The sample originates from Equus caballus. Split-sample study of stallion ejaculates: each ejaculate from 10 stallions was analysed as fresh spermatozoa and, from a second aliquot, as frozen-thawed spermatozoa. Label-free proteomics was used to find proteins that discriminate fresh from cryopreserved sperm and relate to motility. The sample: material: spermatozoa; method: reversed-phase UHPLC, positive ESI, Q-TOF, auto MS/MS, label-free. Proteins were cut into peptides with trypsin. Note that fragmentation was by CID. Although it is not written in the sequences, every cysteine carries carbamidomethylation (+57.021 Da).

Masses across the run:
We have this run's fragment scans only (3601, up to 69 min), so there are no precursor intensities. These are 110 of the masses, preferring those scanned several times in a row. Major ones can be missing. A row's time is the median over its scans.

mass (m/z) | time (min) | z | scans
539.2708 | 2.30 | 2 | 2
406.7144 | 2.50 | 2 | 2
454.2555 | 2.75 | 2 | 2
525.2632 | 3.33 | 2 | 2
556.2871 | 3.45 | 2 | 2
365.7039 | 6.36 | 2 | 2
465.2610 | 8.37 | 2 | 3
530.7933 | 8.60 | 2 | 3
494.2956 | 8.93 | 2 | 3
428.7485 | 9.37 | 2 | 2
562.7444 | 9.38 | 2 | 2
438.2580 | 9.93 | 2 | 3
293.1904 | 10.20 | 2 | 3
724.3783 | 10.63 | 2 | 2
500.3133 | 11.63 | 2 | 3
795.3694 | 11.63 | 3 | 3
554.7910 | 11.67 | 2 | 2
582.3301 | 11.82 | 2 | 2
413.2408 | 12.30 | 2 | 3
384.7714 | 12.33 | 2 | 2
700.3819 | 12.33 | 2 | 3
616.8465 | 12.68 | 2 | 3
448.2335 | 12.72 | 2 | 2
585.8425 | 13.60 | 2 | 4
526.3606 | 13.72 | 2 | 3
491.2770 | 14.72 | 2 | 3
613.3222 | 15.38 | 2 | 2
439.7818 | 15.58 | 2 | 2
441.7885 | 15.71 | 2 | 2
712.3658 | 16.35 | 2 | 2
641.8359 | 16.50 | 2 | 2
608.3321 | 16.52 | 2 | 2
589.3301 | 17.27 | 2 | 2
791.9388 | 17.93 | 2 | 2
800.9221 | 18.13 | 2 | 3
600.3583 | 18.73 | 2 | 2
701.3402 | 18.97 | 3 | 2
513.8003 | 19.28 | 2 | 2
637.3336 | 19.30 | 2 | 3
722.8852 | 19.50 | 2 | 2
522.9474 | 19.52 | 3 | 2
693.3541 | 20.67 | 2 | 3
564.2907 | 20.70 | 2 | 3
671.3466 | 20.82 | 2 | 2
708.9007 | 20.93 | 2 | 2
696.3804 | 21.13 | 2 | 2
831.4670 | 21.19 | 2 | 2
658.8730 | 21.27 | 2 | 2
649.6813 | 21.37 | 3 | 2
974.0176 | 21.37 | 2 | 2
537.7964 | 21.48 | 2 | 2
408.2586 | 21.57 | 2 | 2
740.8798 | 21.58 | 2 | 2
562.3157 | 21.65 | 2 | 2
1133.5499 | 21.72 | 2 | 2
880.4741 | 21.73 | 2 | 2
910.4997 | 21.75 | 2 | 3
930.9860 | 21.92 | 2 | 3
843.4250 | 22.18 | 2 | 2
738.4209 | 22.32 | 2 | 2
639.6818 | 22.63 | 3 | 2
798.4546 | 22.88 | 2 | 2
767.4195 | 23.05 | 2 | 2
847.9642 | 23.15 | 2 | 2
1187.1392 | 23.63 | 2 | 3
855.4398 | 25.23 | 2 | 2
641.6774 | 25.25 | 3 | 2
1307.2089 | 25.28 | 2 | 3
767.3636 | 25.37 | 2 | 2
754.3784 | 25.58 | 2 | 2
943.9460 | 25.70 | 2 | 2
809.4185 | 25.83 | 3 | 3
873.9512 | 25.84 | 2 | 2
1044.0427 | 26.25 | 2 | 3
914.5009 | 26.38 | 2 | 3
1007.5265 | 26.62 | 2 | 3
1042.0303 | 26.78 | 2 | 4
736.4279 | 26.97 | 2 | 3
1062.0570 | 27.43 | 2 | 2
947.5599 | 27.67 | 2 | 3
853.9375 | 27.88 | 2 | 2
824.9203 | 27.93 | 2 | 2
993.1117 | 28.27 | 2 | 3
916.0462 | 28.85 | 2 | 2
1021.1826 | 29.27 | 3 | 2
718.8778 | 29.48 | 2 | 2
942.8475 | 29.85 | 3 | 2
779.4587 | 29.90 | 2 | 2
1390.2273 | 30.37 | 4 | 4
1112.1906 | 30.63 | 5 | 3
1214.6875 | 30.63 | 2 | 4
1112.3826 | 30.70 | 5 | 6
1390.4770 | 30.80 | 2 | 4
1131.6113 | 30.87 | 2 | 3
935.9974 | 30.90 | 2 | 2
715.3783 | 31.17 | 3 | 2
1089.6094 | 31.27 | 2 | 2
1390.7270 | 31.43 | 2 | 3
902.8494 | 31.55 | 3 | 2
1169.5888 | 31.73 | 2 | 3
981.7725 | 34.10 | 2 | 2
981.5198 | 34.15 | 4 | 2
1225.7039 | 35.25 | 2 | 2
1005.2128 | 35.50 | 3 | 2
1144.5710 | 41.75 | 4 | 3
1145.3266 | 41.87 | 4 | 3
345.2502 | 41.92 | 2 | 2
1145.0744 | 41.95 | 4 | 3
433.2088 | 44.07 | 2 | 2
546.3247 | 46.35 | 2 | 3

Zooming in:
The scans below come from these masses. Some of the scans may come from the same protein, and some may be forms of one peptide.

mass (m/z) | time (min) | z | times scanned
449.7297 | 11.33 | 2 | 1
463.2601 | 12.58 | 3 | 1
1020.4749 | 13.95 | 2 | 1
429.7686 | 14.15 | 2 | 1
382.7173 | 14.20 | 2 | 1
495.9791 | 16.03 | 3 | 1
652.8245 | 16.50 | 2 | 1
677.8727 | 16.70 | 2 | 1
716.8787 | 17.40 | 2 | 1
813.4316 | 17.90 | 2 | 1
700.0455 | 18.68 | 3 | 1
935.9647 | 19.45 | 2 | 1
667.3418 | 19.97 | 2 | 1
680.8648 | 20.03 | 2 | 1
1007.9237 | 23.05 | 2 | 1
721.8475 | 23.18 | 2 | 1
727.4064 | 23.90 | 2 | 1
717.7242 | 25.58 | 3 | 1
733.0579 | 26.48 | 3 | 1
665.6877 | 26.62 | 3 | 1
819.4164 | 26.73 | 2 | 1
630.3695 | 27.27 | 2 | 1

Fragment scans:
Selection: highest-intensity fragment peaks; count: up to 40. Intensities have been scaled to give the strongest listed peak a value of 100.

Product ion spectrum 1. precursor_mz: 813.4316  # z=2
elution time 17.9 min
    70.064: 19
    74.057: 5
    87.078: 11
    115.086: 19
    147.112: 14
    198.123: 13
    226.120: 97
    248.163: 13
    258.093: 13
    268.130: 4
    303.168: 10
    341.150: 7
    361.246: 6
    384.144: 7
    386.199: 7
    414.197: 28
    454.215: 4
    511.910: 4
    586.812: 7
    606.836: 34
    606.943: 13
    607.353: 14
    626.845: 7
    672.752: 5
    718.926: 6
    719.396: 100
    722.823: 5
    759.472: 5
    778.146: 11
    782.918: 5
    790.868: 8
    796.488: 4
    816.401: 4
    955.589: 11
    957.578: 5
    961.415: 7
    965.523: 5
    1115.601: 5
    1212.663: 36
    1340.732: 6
Candidate: TSPQPCPVPTVTITK (confident)
Protein: IQ domain-containing protein N (A0A9L0S995)
Peak labels: 147.112 -> y1 +K | 248.163 -> y2 +T | 361.246 -> y3 +I | 759.472 -> y7 | 955.589 -> y9 +PV | 1115.601 -> y10 +C | 1212.663 -> y11 +P | 606.836 -> y11(2+) | 1340.732 -> y12 +Q | 719.396 -> y13(2+) +P | 414.197 -> b4 | 268.130 -> b3-H2O | 198.123 -> internal-PQ-CO | 226.120 -> internal-PQ | 258.093 -> internal-PC | 454.215 -> internal-PCPV | 70.064 -> immonium P

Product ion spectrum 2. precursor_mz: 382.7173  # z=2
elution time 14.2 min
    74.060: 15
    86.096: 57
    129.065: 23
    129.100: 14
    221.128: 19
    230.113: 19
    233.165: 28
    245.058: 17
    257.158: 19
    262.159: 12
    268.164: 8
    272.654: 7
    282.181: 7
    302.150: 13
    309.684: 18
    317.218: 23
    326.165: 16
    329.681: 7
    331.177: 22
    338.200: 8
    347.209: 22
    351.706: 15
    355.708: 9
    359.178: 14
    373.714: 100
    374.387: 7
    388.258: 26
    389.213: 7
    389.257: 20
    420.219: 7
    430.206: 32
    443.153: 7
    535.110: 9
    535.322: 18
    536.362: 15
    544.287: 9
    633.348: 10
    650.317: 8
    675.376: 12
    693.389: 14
Candidate: AGTFAGKI (confident)
Protein: Cytochrome c oxidase subunit 6B2 (GARIN5B, A0A3Q2IBE6)
Peak labels: 317.218 -> y3 +GKI | 388.258 -> y4 +A | 535.322 -> y5 +F | 268.164 -> y5(2+) | 693.389 -> y7 +GT | 129.065 -> b2 +AG | 230.113 -> b3 +T | 309.684 -> y6-H2O(2+) | 675.376 -> y7-H2O | 430.206 -> b5-H2O | 373.714 -> precursor-H2O(2+) | 257.158 -> internal-AGK | 74.060 -> immonium T | 86.096 -> immonium L/I

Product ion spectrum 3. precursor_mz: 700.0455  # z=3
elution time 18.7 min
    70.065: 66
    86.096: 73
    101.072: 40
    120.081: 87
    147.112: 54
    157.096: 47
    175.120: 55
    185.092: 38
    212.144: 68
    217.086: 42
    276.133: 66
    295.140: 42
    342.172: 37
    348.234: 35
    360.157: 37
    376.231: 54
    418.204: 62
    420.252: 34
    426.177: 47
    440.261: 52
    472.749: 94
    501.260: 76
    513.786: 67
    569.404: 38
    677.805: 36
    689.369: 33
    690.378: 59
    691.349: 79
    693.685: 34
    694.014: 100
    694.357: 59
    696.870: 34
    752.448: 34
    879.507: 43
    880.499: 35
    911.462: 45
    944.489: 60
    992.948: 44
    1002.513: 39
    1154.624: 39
Candidate: LRAEPALQFAGPSAMAPSRK (probable)
Protein: Triosephosphate isomerase (TPI1, F6TZS9)
Peak labels: 147.112 -> y1 +K | 689.369 -> y6 | 944.489 -> y9 +PSA | 472.749 -> y9(2+) | 501.260 -> y10(2+) +G | 376.231 -> b7(2+) | 879.507 -> b8 +Q | 440.261 -> b8(2+) | 513.786 -> b9(2+) +F | 1154.624 -> b11 +AG | 696.870 -> b14-NH3(2+) | 694.357 -> precursor-NH3(3+) | 157.096 -> internal-PS-CO | 185.092 -> internal-PS | 276.133 -> internal-QF | 70.065 -> immonium P | 86.096 -> immonium L/I | 120.081 -> immonium F

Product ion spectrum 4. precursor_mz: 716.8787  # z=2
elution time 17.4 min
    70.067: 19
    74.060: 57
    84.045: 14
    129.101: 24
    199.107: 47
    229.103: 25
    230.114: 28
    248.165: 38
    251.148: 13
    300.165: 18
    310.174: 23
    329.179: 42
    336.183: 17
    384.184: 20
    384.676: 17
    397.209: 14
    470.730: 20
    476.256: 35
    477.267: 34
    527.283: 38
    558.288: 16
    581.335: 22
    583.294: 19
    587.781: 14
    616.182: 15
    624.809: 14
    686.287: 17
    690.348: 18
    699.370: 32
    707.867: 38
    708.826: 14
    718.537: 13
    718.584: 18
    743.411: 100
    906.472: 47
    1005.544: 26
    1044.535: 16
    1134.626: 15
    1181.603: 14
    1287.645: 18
Candidate: TPTQVYPVAPMTK (confident)
Protein: IQ domain-containing protein N (A0A9L0S995)
Peak labels: 248.165 -> y2 +TK | 476.256 -> y4 +PM | 743.411 -> y7 +PVA | 906.472 -> y8 +Y | 1005.544 -> y9 +V | 199.107 -> b2 +TP | 527.283 -> b5 +TQV | 690.348 -> b6 +Y | 129.101 -> y1-H2O | 74.060 -> a1 | 707.867 -> precursor-H2O(2+) | 229.103 -> internal-PM | 230.114 -> internal-TQ | 329.179 -> internal-TQV | 70.067 -> immonium P | 84.045 -> immonium Q-NH3

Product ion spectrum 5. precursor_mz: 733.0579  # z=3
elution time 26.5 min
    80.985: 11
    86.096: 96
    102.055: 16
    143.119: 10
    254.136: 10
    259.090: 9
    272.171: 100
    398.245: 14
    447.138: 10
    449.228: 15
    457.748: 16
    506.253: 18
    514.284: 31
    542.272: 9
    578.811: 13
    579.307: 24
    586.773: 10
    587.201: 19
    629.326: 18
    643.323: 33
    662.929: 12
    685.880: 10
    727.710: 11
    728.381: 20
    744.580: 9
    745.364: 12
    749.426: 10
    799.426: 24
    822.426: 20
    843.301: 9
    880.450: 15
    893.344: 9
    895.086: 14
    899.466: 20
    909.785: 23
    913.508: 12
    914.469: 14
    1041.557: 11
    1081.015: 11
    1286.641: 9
Candidate: RPFTQNLGLEELGIELDPR (probable)
Protein: Dihydrolipoyl dehydrogenase (DLD, F6U3F1)
Peak labels: 272.171 -> y2 +PR | 629.326 -> y5 +ELD | 799.426 -> y7 +GI | 1041.557 -> y9 +EL | 914.469 -> b8 | 457.748 -> b8(2+) | 514.284 -> b9(2+) +L | 578.811 -> b10(2+) +E | 643.323 -> b11(2+) +E | 728.381 -> b13(2+) +LG | 449.228 -> b8-NH3(2+) | 259.090 -> internal-EE | 86.096 -> immonium L/I | 102.055 -> immonium E

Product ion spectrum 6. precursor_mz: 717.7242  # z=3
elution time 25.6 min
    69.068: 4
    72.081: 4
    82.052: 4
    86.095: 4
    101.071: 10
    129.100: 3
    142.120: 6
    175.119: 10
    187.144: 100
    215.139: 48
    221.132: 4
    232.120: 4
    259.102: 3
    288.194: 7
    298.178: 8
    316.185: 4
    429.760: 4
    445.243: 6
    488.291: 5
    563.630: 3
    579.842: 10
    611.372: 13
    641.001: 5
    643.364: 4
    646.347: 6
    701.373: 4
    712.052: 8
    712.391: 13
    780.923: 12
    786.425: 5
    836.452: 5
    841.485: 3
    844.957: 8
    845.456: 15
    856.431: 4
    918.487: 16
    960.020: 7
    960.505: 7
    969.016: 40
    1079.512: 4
Candidate: TITFQQFQEAVKELGQKR (probable)
Protein: Tubulin polymerization promoting protein family member 2 (TPPP2, A0A9L0TT02)
Peak labels: 175.119 -> y1 +R | 488.291 -> y4 +GQK | 429.760 -> y7(2+) +KEL | 643.364 -> y11(2+) | 780.923 -> y13(2+) +QF | 844.957 -> y14(2+) +Q | 918.487 -> y15(2+) +F | 969.016 -> y16(2+) +T | 646.347 -> y16(3+) | 215.139 -> b2 +TI | 316.185 -> b3 +T | 841.485 -> y7-NH3 | 836.452 -> y14-NH3(2+) | 960.020 -> y16-H2O(2+) | 960.505 -> y16-NH3(2+) | 298.178 -> b3-H2O | 445.243 -> b4-H2O | 187.144 -> a2 | 288.194 -> a3 | 712.052 -> precursor-NH3(3+) | 72.081 -> immonium V | 86.095 -> immonium L/I | 101.071 -> immonium Q | 712.391 -> precursor-NH3(3+) M+1 | 845.456 -> y14(2+) M+1

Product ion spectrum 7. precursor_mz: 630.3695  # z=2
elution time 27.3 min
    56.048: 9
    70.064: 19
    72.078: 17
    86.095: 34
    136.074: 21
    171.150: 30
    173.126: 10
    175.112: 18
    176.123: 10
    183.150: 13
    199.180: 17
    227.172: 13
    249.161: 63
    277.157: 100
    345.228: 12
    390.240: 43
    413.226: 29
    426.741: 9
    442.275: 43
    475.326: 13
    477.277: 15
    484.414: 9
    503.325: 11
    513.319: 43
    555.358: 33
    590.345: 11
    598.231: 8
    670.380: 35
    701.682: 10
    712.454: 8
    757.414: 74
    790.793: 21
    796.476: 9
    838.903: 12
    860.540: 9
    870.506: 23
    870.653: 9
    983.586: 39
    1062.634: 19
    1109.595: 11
Candidate: YLLLSDLPGIR (confident)
Protein: Distal membrane arm assembly component 2 like (DMAC2L, A0A9L0S894)
Peak labels: 345.228 -> y3 +GIR | 442.275 -> y4 +P | 555.358 -> y5 +L | 670.380 -> y6 +D | 757.414 -> y7 +S | 870.506 -> y8 +L | 983.586 -> y9 +L | 277.157 -> b2 +YL | 390.240 -> b3 +L | 503.325 -> b4 +L | 590.345 -> b5 +S | 249.161 -> a2 | 475.326 -> a4 | 70.064 -> immonium P | 86.095 -> immonium L/I | 136.074 -> immonium Y

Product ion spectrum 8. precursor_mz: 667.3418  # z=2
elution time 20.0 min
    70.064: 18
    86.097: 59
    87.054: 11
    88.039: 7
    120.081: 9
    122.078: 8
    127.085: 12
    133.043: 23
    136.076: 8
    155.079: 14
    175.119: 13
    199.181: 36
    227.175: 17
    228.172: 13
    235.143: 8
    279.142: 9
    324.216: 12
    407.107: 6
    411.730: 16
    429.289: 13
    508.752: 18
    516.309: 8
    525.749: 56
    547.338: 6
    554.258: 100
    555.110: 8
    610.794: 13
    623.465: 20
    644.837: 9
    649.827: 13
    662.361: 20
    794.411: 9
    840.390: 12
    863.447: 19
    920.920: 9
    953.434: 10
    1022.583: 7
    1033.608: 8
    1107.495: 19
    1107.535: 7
Candidate: LLGPCMDIMKR (confident)
Protein: cAMP-dependent protein kinase type II-alpha regulatory subunit (PRKAR2A, A0A3Q2GUY5)
Peak labels: 175.119 -> y1 +R | 547.338 -> y4 +IMK | 662.361 -> y5 +D | 953.434 -> y7 +CM | 525.749 -> y8(2+) +P | 1107.495 -> y9 +G | 554.258 -> y9(2+) | 610.794 -> y10(2+) +L | 227.175 -> b2 +LL | 199.181 -> a2 | 407.107 -> internal-CMD | 70.064 -> immonium P | 86.097 -> immonium L/I | 88.039 -> immonium D | 133.043 -> immonium C(cam)

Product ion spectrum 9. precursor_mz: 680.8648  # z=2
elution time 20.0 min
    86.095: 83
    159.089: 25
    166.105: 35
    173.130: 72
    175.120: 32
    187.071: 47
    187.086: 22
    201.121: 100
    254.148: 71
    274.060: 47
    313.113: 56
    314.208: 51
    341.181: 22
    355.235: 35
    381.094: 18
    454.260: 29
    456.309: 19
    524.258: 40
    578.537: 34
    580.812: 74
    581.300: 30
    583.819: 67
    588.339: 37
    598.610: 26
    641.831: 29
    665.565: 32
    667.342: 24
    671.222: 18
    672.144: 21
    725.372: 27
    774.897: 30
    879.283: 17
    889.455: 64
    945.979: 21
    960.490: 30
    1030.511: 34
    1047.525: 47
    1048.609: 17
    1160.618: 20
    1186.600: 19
Candidate: SIISAWDDGKIR (confident)
Protein: Cilia- and flagella-associated protein 52 (CFAP52, F6SKR3)
Peak labels: 175.120 -> y1 +R | 588.339 -> y5 | 889.455 -> y7 +WD | 960.490 -> y8 +A | 1047.525 -> y9 +S | 524.258 -> y9(2+) | 1160.618 -> y10 +I | 580.812 -> y10(2+) | 201.121 -> b2 +SI | 314.208 -> b3 +I | 1186.600 -> b11 | 1030.511 -> y9-NH3 | 454.260 -> b5-H2O | 173.130 -> a2 | 86.095 -> immonium L/I | 159.089 -> immonium W

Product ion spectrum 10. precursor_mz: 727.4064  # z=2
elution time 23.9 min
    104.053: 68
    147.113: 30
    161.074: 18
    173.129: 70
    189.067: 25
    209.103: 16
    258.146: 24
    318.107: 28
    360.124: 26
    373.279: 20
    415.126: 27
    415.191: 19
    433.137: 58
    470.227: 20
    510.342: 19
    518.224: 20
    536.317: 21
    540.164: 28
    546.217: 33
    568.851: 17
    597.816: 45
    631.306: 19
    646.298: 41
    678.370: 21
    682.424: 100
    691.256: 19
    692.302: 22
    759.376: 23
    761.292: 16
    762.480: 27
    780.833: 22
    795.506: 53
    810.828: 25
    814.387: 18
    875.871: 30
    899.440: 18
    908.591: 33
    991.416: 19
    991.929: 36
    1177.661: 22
Candidate: MGEDILITAHILK (confident)
Protein: Acyl-coenzyme A thioesterase 13 (ACOT13, A0A3Q2HGG3)
Peak labels: 147.113 -> y1 +K | 373.279 -> y3 +IL | 510.342 -> y4 +H | 682.424 -> y6 +TA | 795.506 -> y7 +I | 908.591 -> y8 +L | 568.851 -> y10(2+) +DI | 189.067 -> b2 +MG | 318.107 -> b3 +E | 433.137 -> b4 +D | 546.217 -> b5 +I | 597.816 -> b11(2+) | 415.126 -> b4-H2O | 161.074 -> a2 | 518.224 -> a5 | 209.103 -> internal-AH | 104.053 -> immonium M

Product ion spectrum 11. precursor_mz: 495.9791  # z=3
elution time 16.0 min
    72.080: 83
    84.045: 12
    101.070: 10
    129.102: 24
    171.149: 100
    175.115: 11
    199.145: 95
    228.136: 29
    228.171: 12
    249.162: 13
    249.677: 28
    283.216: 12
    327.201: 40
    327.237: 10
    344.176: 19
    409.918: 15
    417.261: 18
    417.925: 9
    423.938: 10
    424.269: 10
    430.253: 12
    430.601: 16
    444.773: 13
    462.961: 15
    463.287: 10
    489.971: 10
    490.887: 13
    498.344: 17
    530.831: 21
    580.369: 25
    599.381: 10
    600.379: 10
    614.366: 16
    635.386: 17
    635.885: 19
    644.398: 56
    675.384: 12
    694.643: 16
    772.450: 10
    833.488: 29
Candidate: VVQVVKPHTPLIR (confident)
Protein: Mitochondrial 28S ribosomal protein S360-like protein (K9K2V8)
Peak labels: 498.344 -> y4 | 249.677 -> y4(2+) | 599.381 -> y5 +T | 833.488 -> y7 +PH | 417.261 -> y7(2+) | 530.831 -> y9(2+) +VK | 580.369 -> y10(2+) +V | 644.398 -> y11(2+) +Q | 199.145 -> b2 +VV | 327.201 -> b3 +Q | 635.386 -> y11-H2O(2+) | 635.885 -> y11-NH3(2+) | 171.149 -> a2 | 489.971 -> precursor-H2O(3+) | 228.136 -> internal-VQ | 228.171 -> internal-VK | 327.237 -> internal-VVK | 72.080 -> immonium V | 84.045 -> immonium Q-NH3 | 101.070 -> immonium Q

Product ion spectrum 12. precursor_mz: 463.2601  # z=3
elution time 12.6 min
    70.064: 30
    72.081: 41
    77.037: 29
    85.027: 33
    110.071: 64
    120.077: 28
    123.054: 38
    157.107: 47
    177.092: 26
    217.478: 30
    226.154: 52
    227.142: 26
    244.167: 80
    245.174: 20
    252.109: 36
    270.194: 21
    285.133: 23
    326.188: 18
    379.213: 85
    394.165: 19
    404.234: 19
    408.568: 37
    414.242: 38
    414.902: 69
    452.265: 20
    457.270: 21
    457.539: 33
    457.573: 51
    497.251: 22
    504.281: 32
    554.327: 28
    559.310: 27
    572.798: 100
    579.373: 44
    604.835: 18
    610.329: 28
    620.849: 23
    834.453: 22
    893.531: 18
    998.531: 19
Candidate: FHRLPQLDHPK (probable)
Protein: Ciliary microtubule inner protein 2A (CIMIP2A, F6ZE89)
Peak labels: 244.167 -> y2 +PK | 834.453 -> y7 | 620.849 -> y10(2+) +HRL | 285.133 -> b2 +FH | 554.327 -> b4 +RL | 326.188 -> b5(2+) +P | 504.281 -> b8(2+) +QLD | 572.798 -> b9(2+) +H | 226.154 -> y2-H2O | 227.142 -> y2-NH3 | 70.064 -> immonium P | 110.071 -> immonium H

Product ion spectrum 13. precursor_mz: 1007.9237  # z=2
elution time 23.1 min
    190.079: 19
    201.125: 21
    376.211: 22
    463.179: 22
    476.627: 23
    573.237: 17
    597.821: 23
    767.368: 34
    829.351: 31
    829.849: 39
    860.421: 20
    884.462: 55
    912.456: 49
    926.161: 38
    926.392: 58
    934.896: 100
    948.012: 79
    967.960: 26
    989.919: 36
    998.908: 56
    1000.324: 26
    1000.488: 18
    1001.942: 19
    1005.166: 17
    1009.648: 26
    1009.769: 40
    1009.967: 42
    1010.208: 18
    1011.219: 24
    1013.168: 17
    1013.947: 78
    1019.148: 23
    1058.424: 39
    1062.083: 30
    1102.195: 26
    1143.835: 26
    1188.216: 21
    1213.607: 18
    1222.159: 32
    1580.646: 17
Candidate: not identified

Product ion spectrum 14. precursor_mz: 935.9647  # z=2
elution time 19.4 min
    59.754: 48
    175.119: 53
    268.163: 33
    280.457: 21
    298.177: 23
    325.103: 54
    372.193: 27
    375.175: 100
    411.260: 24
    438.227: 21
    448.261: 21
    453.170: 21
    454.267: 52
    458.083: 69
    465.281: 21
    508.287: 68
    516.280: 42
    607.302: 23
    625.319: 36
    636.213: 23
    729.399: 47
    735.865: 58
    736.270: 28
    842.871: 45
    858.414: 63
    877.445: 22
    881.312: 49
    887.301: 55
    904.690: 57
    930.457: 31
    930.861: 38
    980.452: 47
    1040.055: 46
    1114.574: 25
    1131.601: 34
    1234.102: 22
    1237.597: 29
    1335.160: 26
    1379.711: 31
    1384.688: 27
Candidate: GVMLSHDNITWTAGAAAR (probable)
Protein: long-chain-fatty-acid--CoA ligase (ACSBG2, A0A3Q2H0M2)
Peak labels: 175.119 -> y1 +R | 1131.601 -> y11 | 735.865 -> y14(2+) +SHD | 625.319 -> b6 | 1114.574 -> y11-NH3 | 607.302 -> b6-H2O

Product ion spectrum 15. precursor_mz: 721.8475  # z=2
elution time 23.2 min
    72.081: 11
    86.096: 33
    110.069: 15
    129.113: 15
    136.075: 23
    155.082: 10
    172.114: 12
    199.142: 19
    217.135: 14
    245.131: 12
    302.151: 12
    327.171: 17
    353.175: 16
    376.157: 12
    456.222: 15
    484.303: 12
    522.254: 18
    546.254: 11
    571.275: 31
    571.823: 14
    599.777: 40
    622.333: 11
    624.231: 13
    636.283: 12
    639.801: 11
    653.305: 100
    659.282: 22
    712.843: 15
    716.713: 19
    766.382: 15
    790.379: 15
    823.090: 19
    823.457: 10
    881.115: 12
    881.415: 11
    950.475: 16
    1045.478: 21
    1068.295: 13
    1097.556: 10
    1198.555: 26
Candidate: MLGPYDIPMSYR (probable)
Protein: long-chain-fatty-acid--CoA ligase (ACSBG2, A0A3Q2H0M2)
Peak labels: 653.305 -> y5 | 766.382 -> y6 +I | 881.415 -> y7 +D | 571.275 -> y9(2+) +PY | 1198.555 -> y10 +G | 599.777 -> y10(2+) | 245.131 -> b2 +ML | 302.151 -> b3 +G | 790.379 -> b7 | 636.283 -> y5-NH3 | 659.282 -> b6-H2O | 217.135 -> a2 | 712.843 -> precursor-H2O(2+) | 155.082 -> internal-GP | 86.096 -> immonium L/I | 129.113 -> immonium R | 136.075 -> immonium Y

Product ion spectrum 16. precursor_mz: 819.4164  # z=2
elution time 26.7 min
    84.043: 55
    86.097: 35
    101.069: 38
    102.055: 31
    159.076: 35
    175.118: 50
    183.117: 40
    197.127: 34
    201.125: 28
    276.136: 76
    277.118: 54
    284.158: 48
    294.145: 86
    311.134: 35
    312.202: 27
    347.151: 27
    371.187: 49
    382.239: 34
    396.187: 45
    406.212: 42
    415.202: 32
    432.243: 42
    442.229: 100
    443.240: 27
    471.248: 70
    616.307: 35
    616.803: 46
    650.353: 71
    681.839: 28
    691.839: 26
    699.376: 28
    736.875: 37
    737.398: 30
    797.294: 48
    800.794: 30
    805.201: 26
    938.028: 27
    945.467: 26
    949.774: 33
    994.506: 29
Candidate: SASTLWDVQKDLQF (probable)
Protein: L-lactate dehydrogenase (LDHC, A0A5F5PIH4)
Peak labels: 294.145 -> y2 +QF | 650.353 -> y5 +KDL | 159.076 -> b2 +SA | 347.151 -> b4 +ST | 616.307 -> b11(2+) | 736.875 -> b13(2+) +LQ | 276.136 -> y2-H2O | 277.118 -> y2-NH3 | 442.229 -> b5-H2O | 415.202 -> internal-LWD | 86.097 -> immonium L/I | 616.803 -> b11(2+) M+1

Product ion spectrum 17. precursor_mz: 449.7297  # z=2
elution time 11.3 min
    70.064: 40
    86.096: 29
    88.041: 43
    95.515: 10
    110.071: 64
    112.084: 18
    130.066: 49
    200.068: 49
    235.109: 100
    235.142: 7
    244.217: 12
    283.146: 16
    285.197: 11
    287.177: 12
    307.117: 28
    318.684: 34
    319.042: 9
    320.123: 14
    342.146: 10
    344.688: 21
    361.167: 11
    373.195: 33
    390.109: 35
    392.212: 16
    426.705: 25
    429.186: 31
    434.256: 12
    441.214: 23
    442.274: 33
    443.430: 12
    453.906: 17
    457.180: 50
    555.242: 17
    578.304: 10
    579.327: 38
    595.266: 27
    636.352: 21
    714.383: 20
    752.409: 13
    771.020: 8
Candidate: DFGHPGLR (probable)
Protein: Ciliary microtubule inner protein 2A (CIMIP2A, F6ZE89)
Peak labels: 442.274 -> y4 | 579.327 -> y5 +H | 636.352 -> y6 +G | 318.684 -> y6(2+) | 392.212 -> y7(2+) +F | 320.123 -> b3 +DFG | 457.180 -> b4 +H | 88.041 -> a1 | 235.109 -> a2 | 429.186 -> a4 | 441.214 -> precursor-NH3(2+) | 70.064 -> immonium P | 86.096 -> immonium L/I | 110.071 -> immonium H

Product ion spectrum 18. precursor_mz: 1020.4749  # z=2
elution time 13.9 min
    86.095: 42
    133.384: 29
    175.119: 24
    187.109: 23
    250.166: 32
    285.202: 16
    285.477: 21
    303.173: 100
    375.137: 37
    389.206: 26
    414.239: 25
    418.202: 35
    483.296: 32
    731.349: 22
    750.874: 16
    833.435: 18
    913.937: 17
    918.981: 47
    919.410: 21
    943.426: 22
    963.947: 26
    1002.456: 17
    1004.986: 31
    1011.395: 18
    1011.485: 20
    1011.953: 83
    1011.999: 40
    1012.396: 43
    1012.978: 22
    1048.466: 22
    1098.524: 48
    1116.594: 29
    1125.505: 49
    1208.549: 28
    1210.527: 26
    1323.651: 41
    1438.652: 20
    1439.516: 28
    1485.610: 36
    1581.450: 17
Candidate: DVCKVDLYSQTGQQDQR (confident)
Protein: A-kinase anchoring protein 4 (AKAP4, F6Y5Z4)
Peak labels: 175.119 -> y1 +R | 303.173 -> y2 +Q | 418.202 -> y3 +D | 731.349 -> y6 +GQQ | 1210.527 -> y10 | 1323.651 -> y11 +L | 1438.652 -> y12 +D | 375.137 -> b3 +DVC | 1208.549 -> b10 | 943.426 -> y8-NH3 | 187.109 -> a2 | 1011.485 -> precursor-H2O(2+) | 1011.953 -> precursor-NH3(2+) | 86.095 -> immonium L/I

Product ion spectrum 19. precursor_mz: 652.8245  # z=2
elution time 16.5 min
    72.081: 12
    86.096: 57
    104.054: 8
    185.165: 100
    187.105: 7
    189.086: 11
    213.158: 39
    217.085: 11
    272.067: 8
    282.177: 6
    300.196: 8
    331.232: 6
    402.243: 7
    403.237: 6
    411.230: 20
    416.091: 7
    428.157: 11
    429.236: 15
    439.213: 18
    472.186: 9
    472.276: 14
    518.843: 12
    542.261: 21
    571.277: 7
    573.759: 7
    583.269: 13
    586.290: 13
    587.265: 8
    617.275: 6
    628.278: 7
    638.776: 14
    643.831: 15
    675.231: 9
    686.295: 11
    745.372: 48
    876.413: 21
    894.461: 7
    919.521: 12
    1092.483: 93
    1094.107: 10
Candidate: LVSEMPDDSLAK (probable)
Protein: IQ domain-containing protein N (A0A9L0S995)
Peak labels: 331.232 -> y3 +LAK | 745.372 -> y7 | 876.413 -> y8 +M | 1092.483 -> y10 +SE | 213.158 -> b2 +LV | 300.196 -> b3 +S | 429.236 -> b4 +E | 587.265 -> y11-H2O(2+) | 282.177 -> b3-H2O | 411.230 -> b4-H2O | 542.261 -> b5-H2O | 185.165 -> a2 | 643.831 -> precursor-H2O(2+) | 72.081 -> immonium V | 86.096 -> immonium L/I | 104.054 -> immonium M

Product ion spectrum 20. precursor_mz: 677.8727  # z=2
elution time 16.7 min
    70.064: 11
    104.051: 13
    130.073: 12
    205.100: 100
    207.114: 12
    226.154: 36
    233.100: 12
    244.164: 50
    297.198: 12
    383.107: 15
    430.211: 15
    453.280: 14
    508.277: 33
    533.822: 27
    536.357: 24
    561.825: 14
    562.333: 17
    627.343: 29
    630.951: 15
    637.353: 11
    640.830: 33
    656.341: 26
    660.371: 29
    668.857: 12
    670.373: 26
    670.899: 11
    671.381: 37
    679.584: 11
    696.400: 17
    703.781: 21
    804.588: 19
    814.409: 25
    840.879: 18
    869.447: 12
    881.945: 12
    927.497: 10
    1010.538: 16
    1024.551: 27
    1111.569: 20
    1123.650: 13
Candidate: TMGPAKVELPSPK (confident)
Protein: Enkurin, TRPC channel interacting protein (ENKUR, F6VQA4)
Peak labels: 244.164 -> y2 +PK | 670.373 -> y6 | 561.825 -> y11(2+) | 627.343 -> y12(2+) +M | 814.409 -> b8 | 927.497 -> b9 +L | 1024.551 -> b10 +P | 1111.569 -> b11 +S | 226.154 -> y2-H2O | 205.100 -> a2 | 668.857 -> precursor-H2O(2+) | 70.064 -> immonium P | 104.051 -> immonium M

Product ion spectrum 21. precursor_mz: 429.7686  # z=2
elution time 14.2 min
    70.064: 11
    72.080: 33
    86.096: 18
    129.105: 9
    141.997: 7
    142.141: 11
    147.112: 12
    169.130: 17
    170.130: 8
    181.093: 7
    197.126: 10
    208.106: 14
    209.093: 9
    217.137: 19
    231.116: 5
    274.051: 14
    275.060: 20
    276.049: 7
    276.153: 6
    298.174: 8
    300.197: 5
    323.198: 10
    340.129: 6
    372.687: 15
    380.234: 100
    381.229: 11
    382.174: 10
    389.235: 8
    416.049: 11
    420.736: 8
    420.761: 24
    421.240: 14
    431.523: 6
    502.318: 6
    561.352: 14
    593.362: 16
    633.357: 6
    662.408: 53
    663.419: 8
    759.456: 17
Candidate: VPTVTITK (probable)
Protein: IQ domain-containing protein N (A0A9L0S995)
Peak labels: 147.112 -> y1 +K | 561.352 -> y5 | 662.408 -> y6 +T | 759.456 -> y7 +P | 380.234 -> y7(2+) | 197.126 -> b2 +VP | 298.174 -> b3 +T | 323.198 -> y6-NH3(2+) | 593.362 -> b6-H2O | 169.130 -> a2 | 420.761 -> precursor-H2O(2+) | 70.064 -> immonium P | 72.080 -> immonium V | 86.096 -> immonium L/I

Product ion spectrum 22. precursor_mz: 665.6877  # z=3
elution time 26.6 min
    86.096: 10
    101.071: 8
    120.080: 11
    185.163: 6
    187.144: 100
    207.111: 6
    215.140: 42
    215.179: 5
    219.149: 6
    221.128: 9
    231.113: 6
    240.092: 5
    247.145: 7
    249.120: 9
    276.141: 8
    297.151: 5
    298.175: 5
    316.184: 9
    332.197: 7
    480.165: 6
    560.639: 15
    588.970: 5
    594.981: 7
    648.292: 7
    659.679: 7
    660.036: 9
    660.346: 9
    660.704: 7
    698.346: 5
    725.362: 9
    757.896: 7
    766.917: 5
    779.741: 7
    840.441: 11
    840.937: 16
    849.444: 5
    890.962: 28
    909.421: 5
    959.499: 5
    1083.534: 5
Against scan 6, this peptide measures about 156.11 Da lighter. The peaks in common include scan 6's b2 and b3. Shifted by that mass, divided by the ion's charge: that scan's y14(2+) to 766.917 (y13(2+) here), y15(2+) to 840.441 (y14(2+) here), y16(2+) to 890.962 (y15(2+) here).
Candidate: TITFQQFQEAVKELGQK (probable)
Protein: Tubulin polymerization promoting protein family member 2 (TPPP2, A0A9L0TT02)
Peak labels: 332.197 -> y3 +GQK | 766.917 -> y13(2+) | 840.441 -> y14(2+) +F | 890.962 -> y15(2+) +T | 215.140 -> b2 +TI | 316.184 -> b3 +T | 757.896 -> y13-H2O(2+) | 298.175 -> b3-H2O | 187.144 -> a2 | 659.679 -> precursor-H2O(3+) | 86.096 -> immonium L/I | 101.071 -> immonium Q | 120.080 -> immonium F | 840.937 -> y14(2+) M+1

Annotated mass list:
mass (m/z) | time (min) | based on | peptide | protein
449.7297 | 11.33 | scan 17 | DFGHPGLR | CIMIP2A
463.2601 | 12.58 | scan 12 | FHRLPQLDHPK | CIMIP2A
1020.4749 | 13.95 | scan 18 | DVCKVDLYSQTGQQDQR | AKAP4
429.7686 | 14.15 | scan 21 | VPTVTITK | IQ domain-containing protein N (A0A9L0S995)
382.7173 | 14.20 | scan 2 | AGTFAGKI | GARIN5B
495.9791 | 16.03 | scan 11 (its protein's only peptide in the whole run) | VVQVVKPHTPLIR | Mitochondrial 28S ribosomal protein S360-like protein (K9K2V8) (rests on one peptide)
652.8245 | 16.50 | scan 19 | LVSEMPDDSLAK | IQ domain-containing protein N (A0A9L0S995)
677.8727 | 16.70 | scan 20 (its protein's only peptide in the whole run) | TMGPAKVELPSPK | ENKUR (rests on one peptide)
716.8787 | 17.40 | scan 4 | TPTQVYPVAPMTK | IQ domain-containing protein N (A0A9L0S995)
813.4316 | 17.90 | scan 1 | TSPQPCPVPTVTITK | IQ domain-containing protein N (A0A9L0S995)
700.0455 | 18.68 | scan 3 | LRAEPALQFAGPSAMAPSRK | TPI1
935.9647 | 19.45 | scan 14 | GVMLSHDNITWTAGAAAR | ACSBG2
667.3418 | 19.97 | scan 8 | LLGPCMDIMKR | PRKAR2A
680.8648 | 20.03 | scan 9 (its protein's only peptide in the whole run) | SIISAWDDGKIR | CFAP52 (rests on one peptide)
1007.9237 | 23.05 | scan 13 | unlabelled | -
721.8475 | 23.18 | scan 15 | MLGPYDIPMSYR | ACSBG2
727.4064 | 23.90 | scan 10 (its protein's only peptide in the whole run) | MGEDILITAHILK | ACOT13 (rests on one peptide)
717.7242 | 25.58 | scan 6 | TITFQQFQEAVKELGQKR | TPPP2
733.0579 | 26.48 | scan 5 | RPFTQNLGLEELGIELDPR | DLD
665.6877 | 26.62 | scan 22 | TITFQQFQEAVKELGQK | TPPP2
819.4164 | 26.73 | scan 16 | SASTLWDVQKDLQF | LDHC
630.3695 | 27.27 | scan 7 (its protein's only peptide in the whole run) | YLLLSDLPGIR | DMAC2L (rests on one peptide)

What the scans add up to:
- Scans 1, 4, 19 and 21: 4 peptides of IQ domain-containing protein N (A0A9L0S995). These scans cover residues 402-409, 488-515 and 3054-3065 of its 3469 residues.
- Scans 6 and 22: 2 peptides of Tubulin polymerization promoting protein family member 2 (TPPP2, A0A9L0TT02). These scans cover residues 64-81 of its 171 residues.
- Scans 12 and 17: 2 peptides of Ciliary microtubule inner protein 2A (CIMIP2A, F6ZE89). These scans cover residues 149-156 and 202-212 of its 320 residues.
- Scans 14 and 15: 2 peptides of long-chain-fatty-acid--CoA ligase (ACSBG2, A0A3Q2H0M2). These scans cover residues 224-241 and 349-360 of its 654 residues.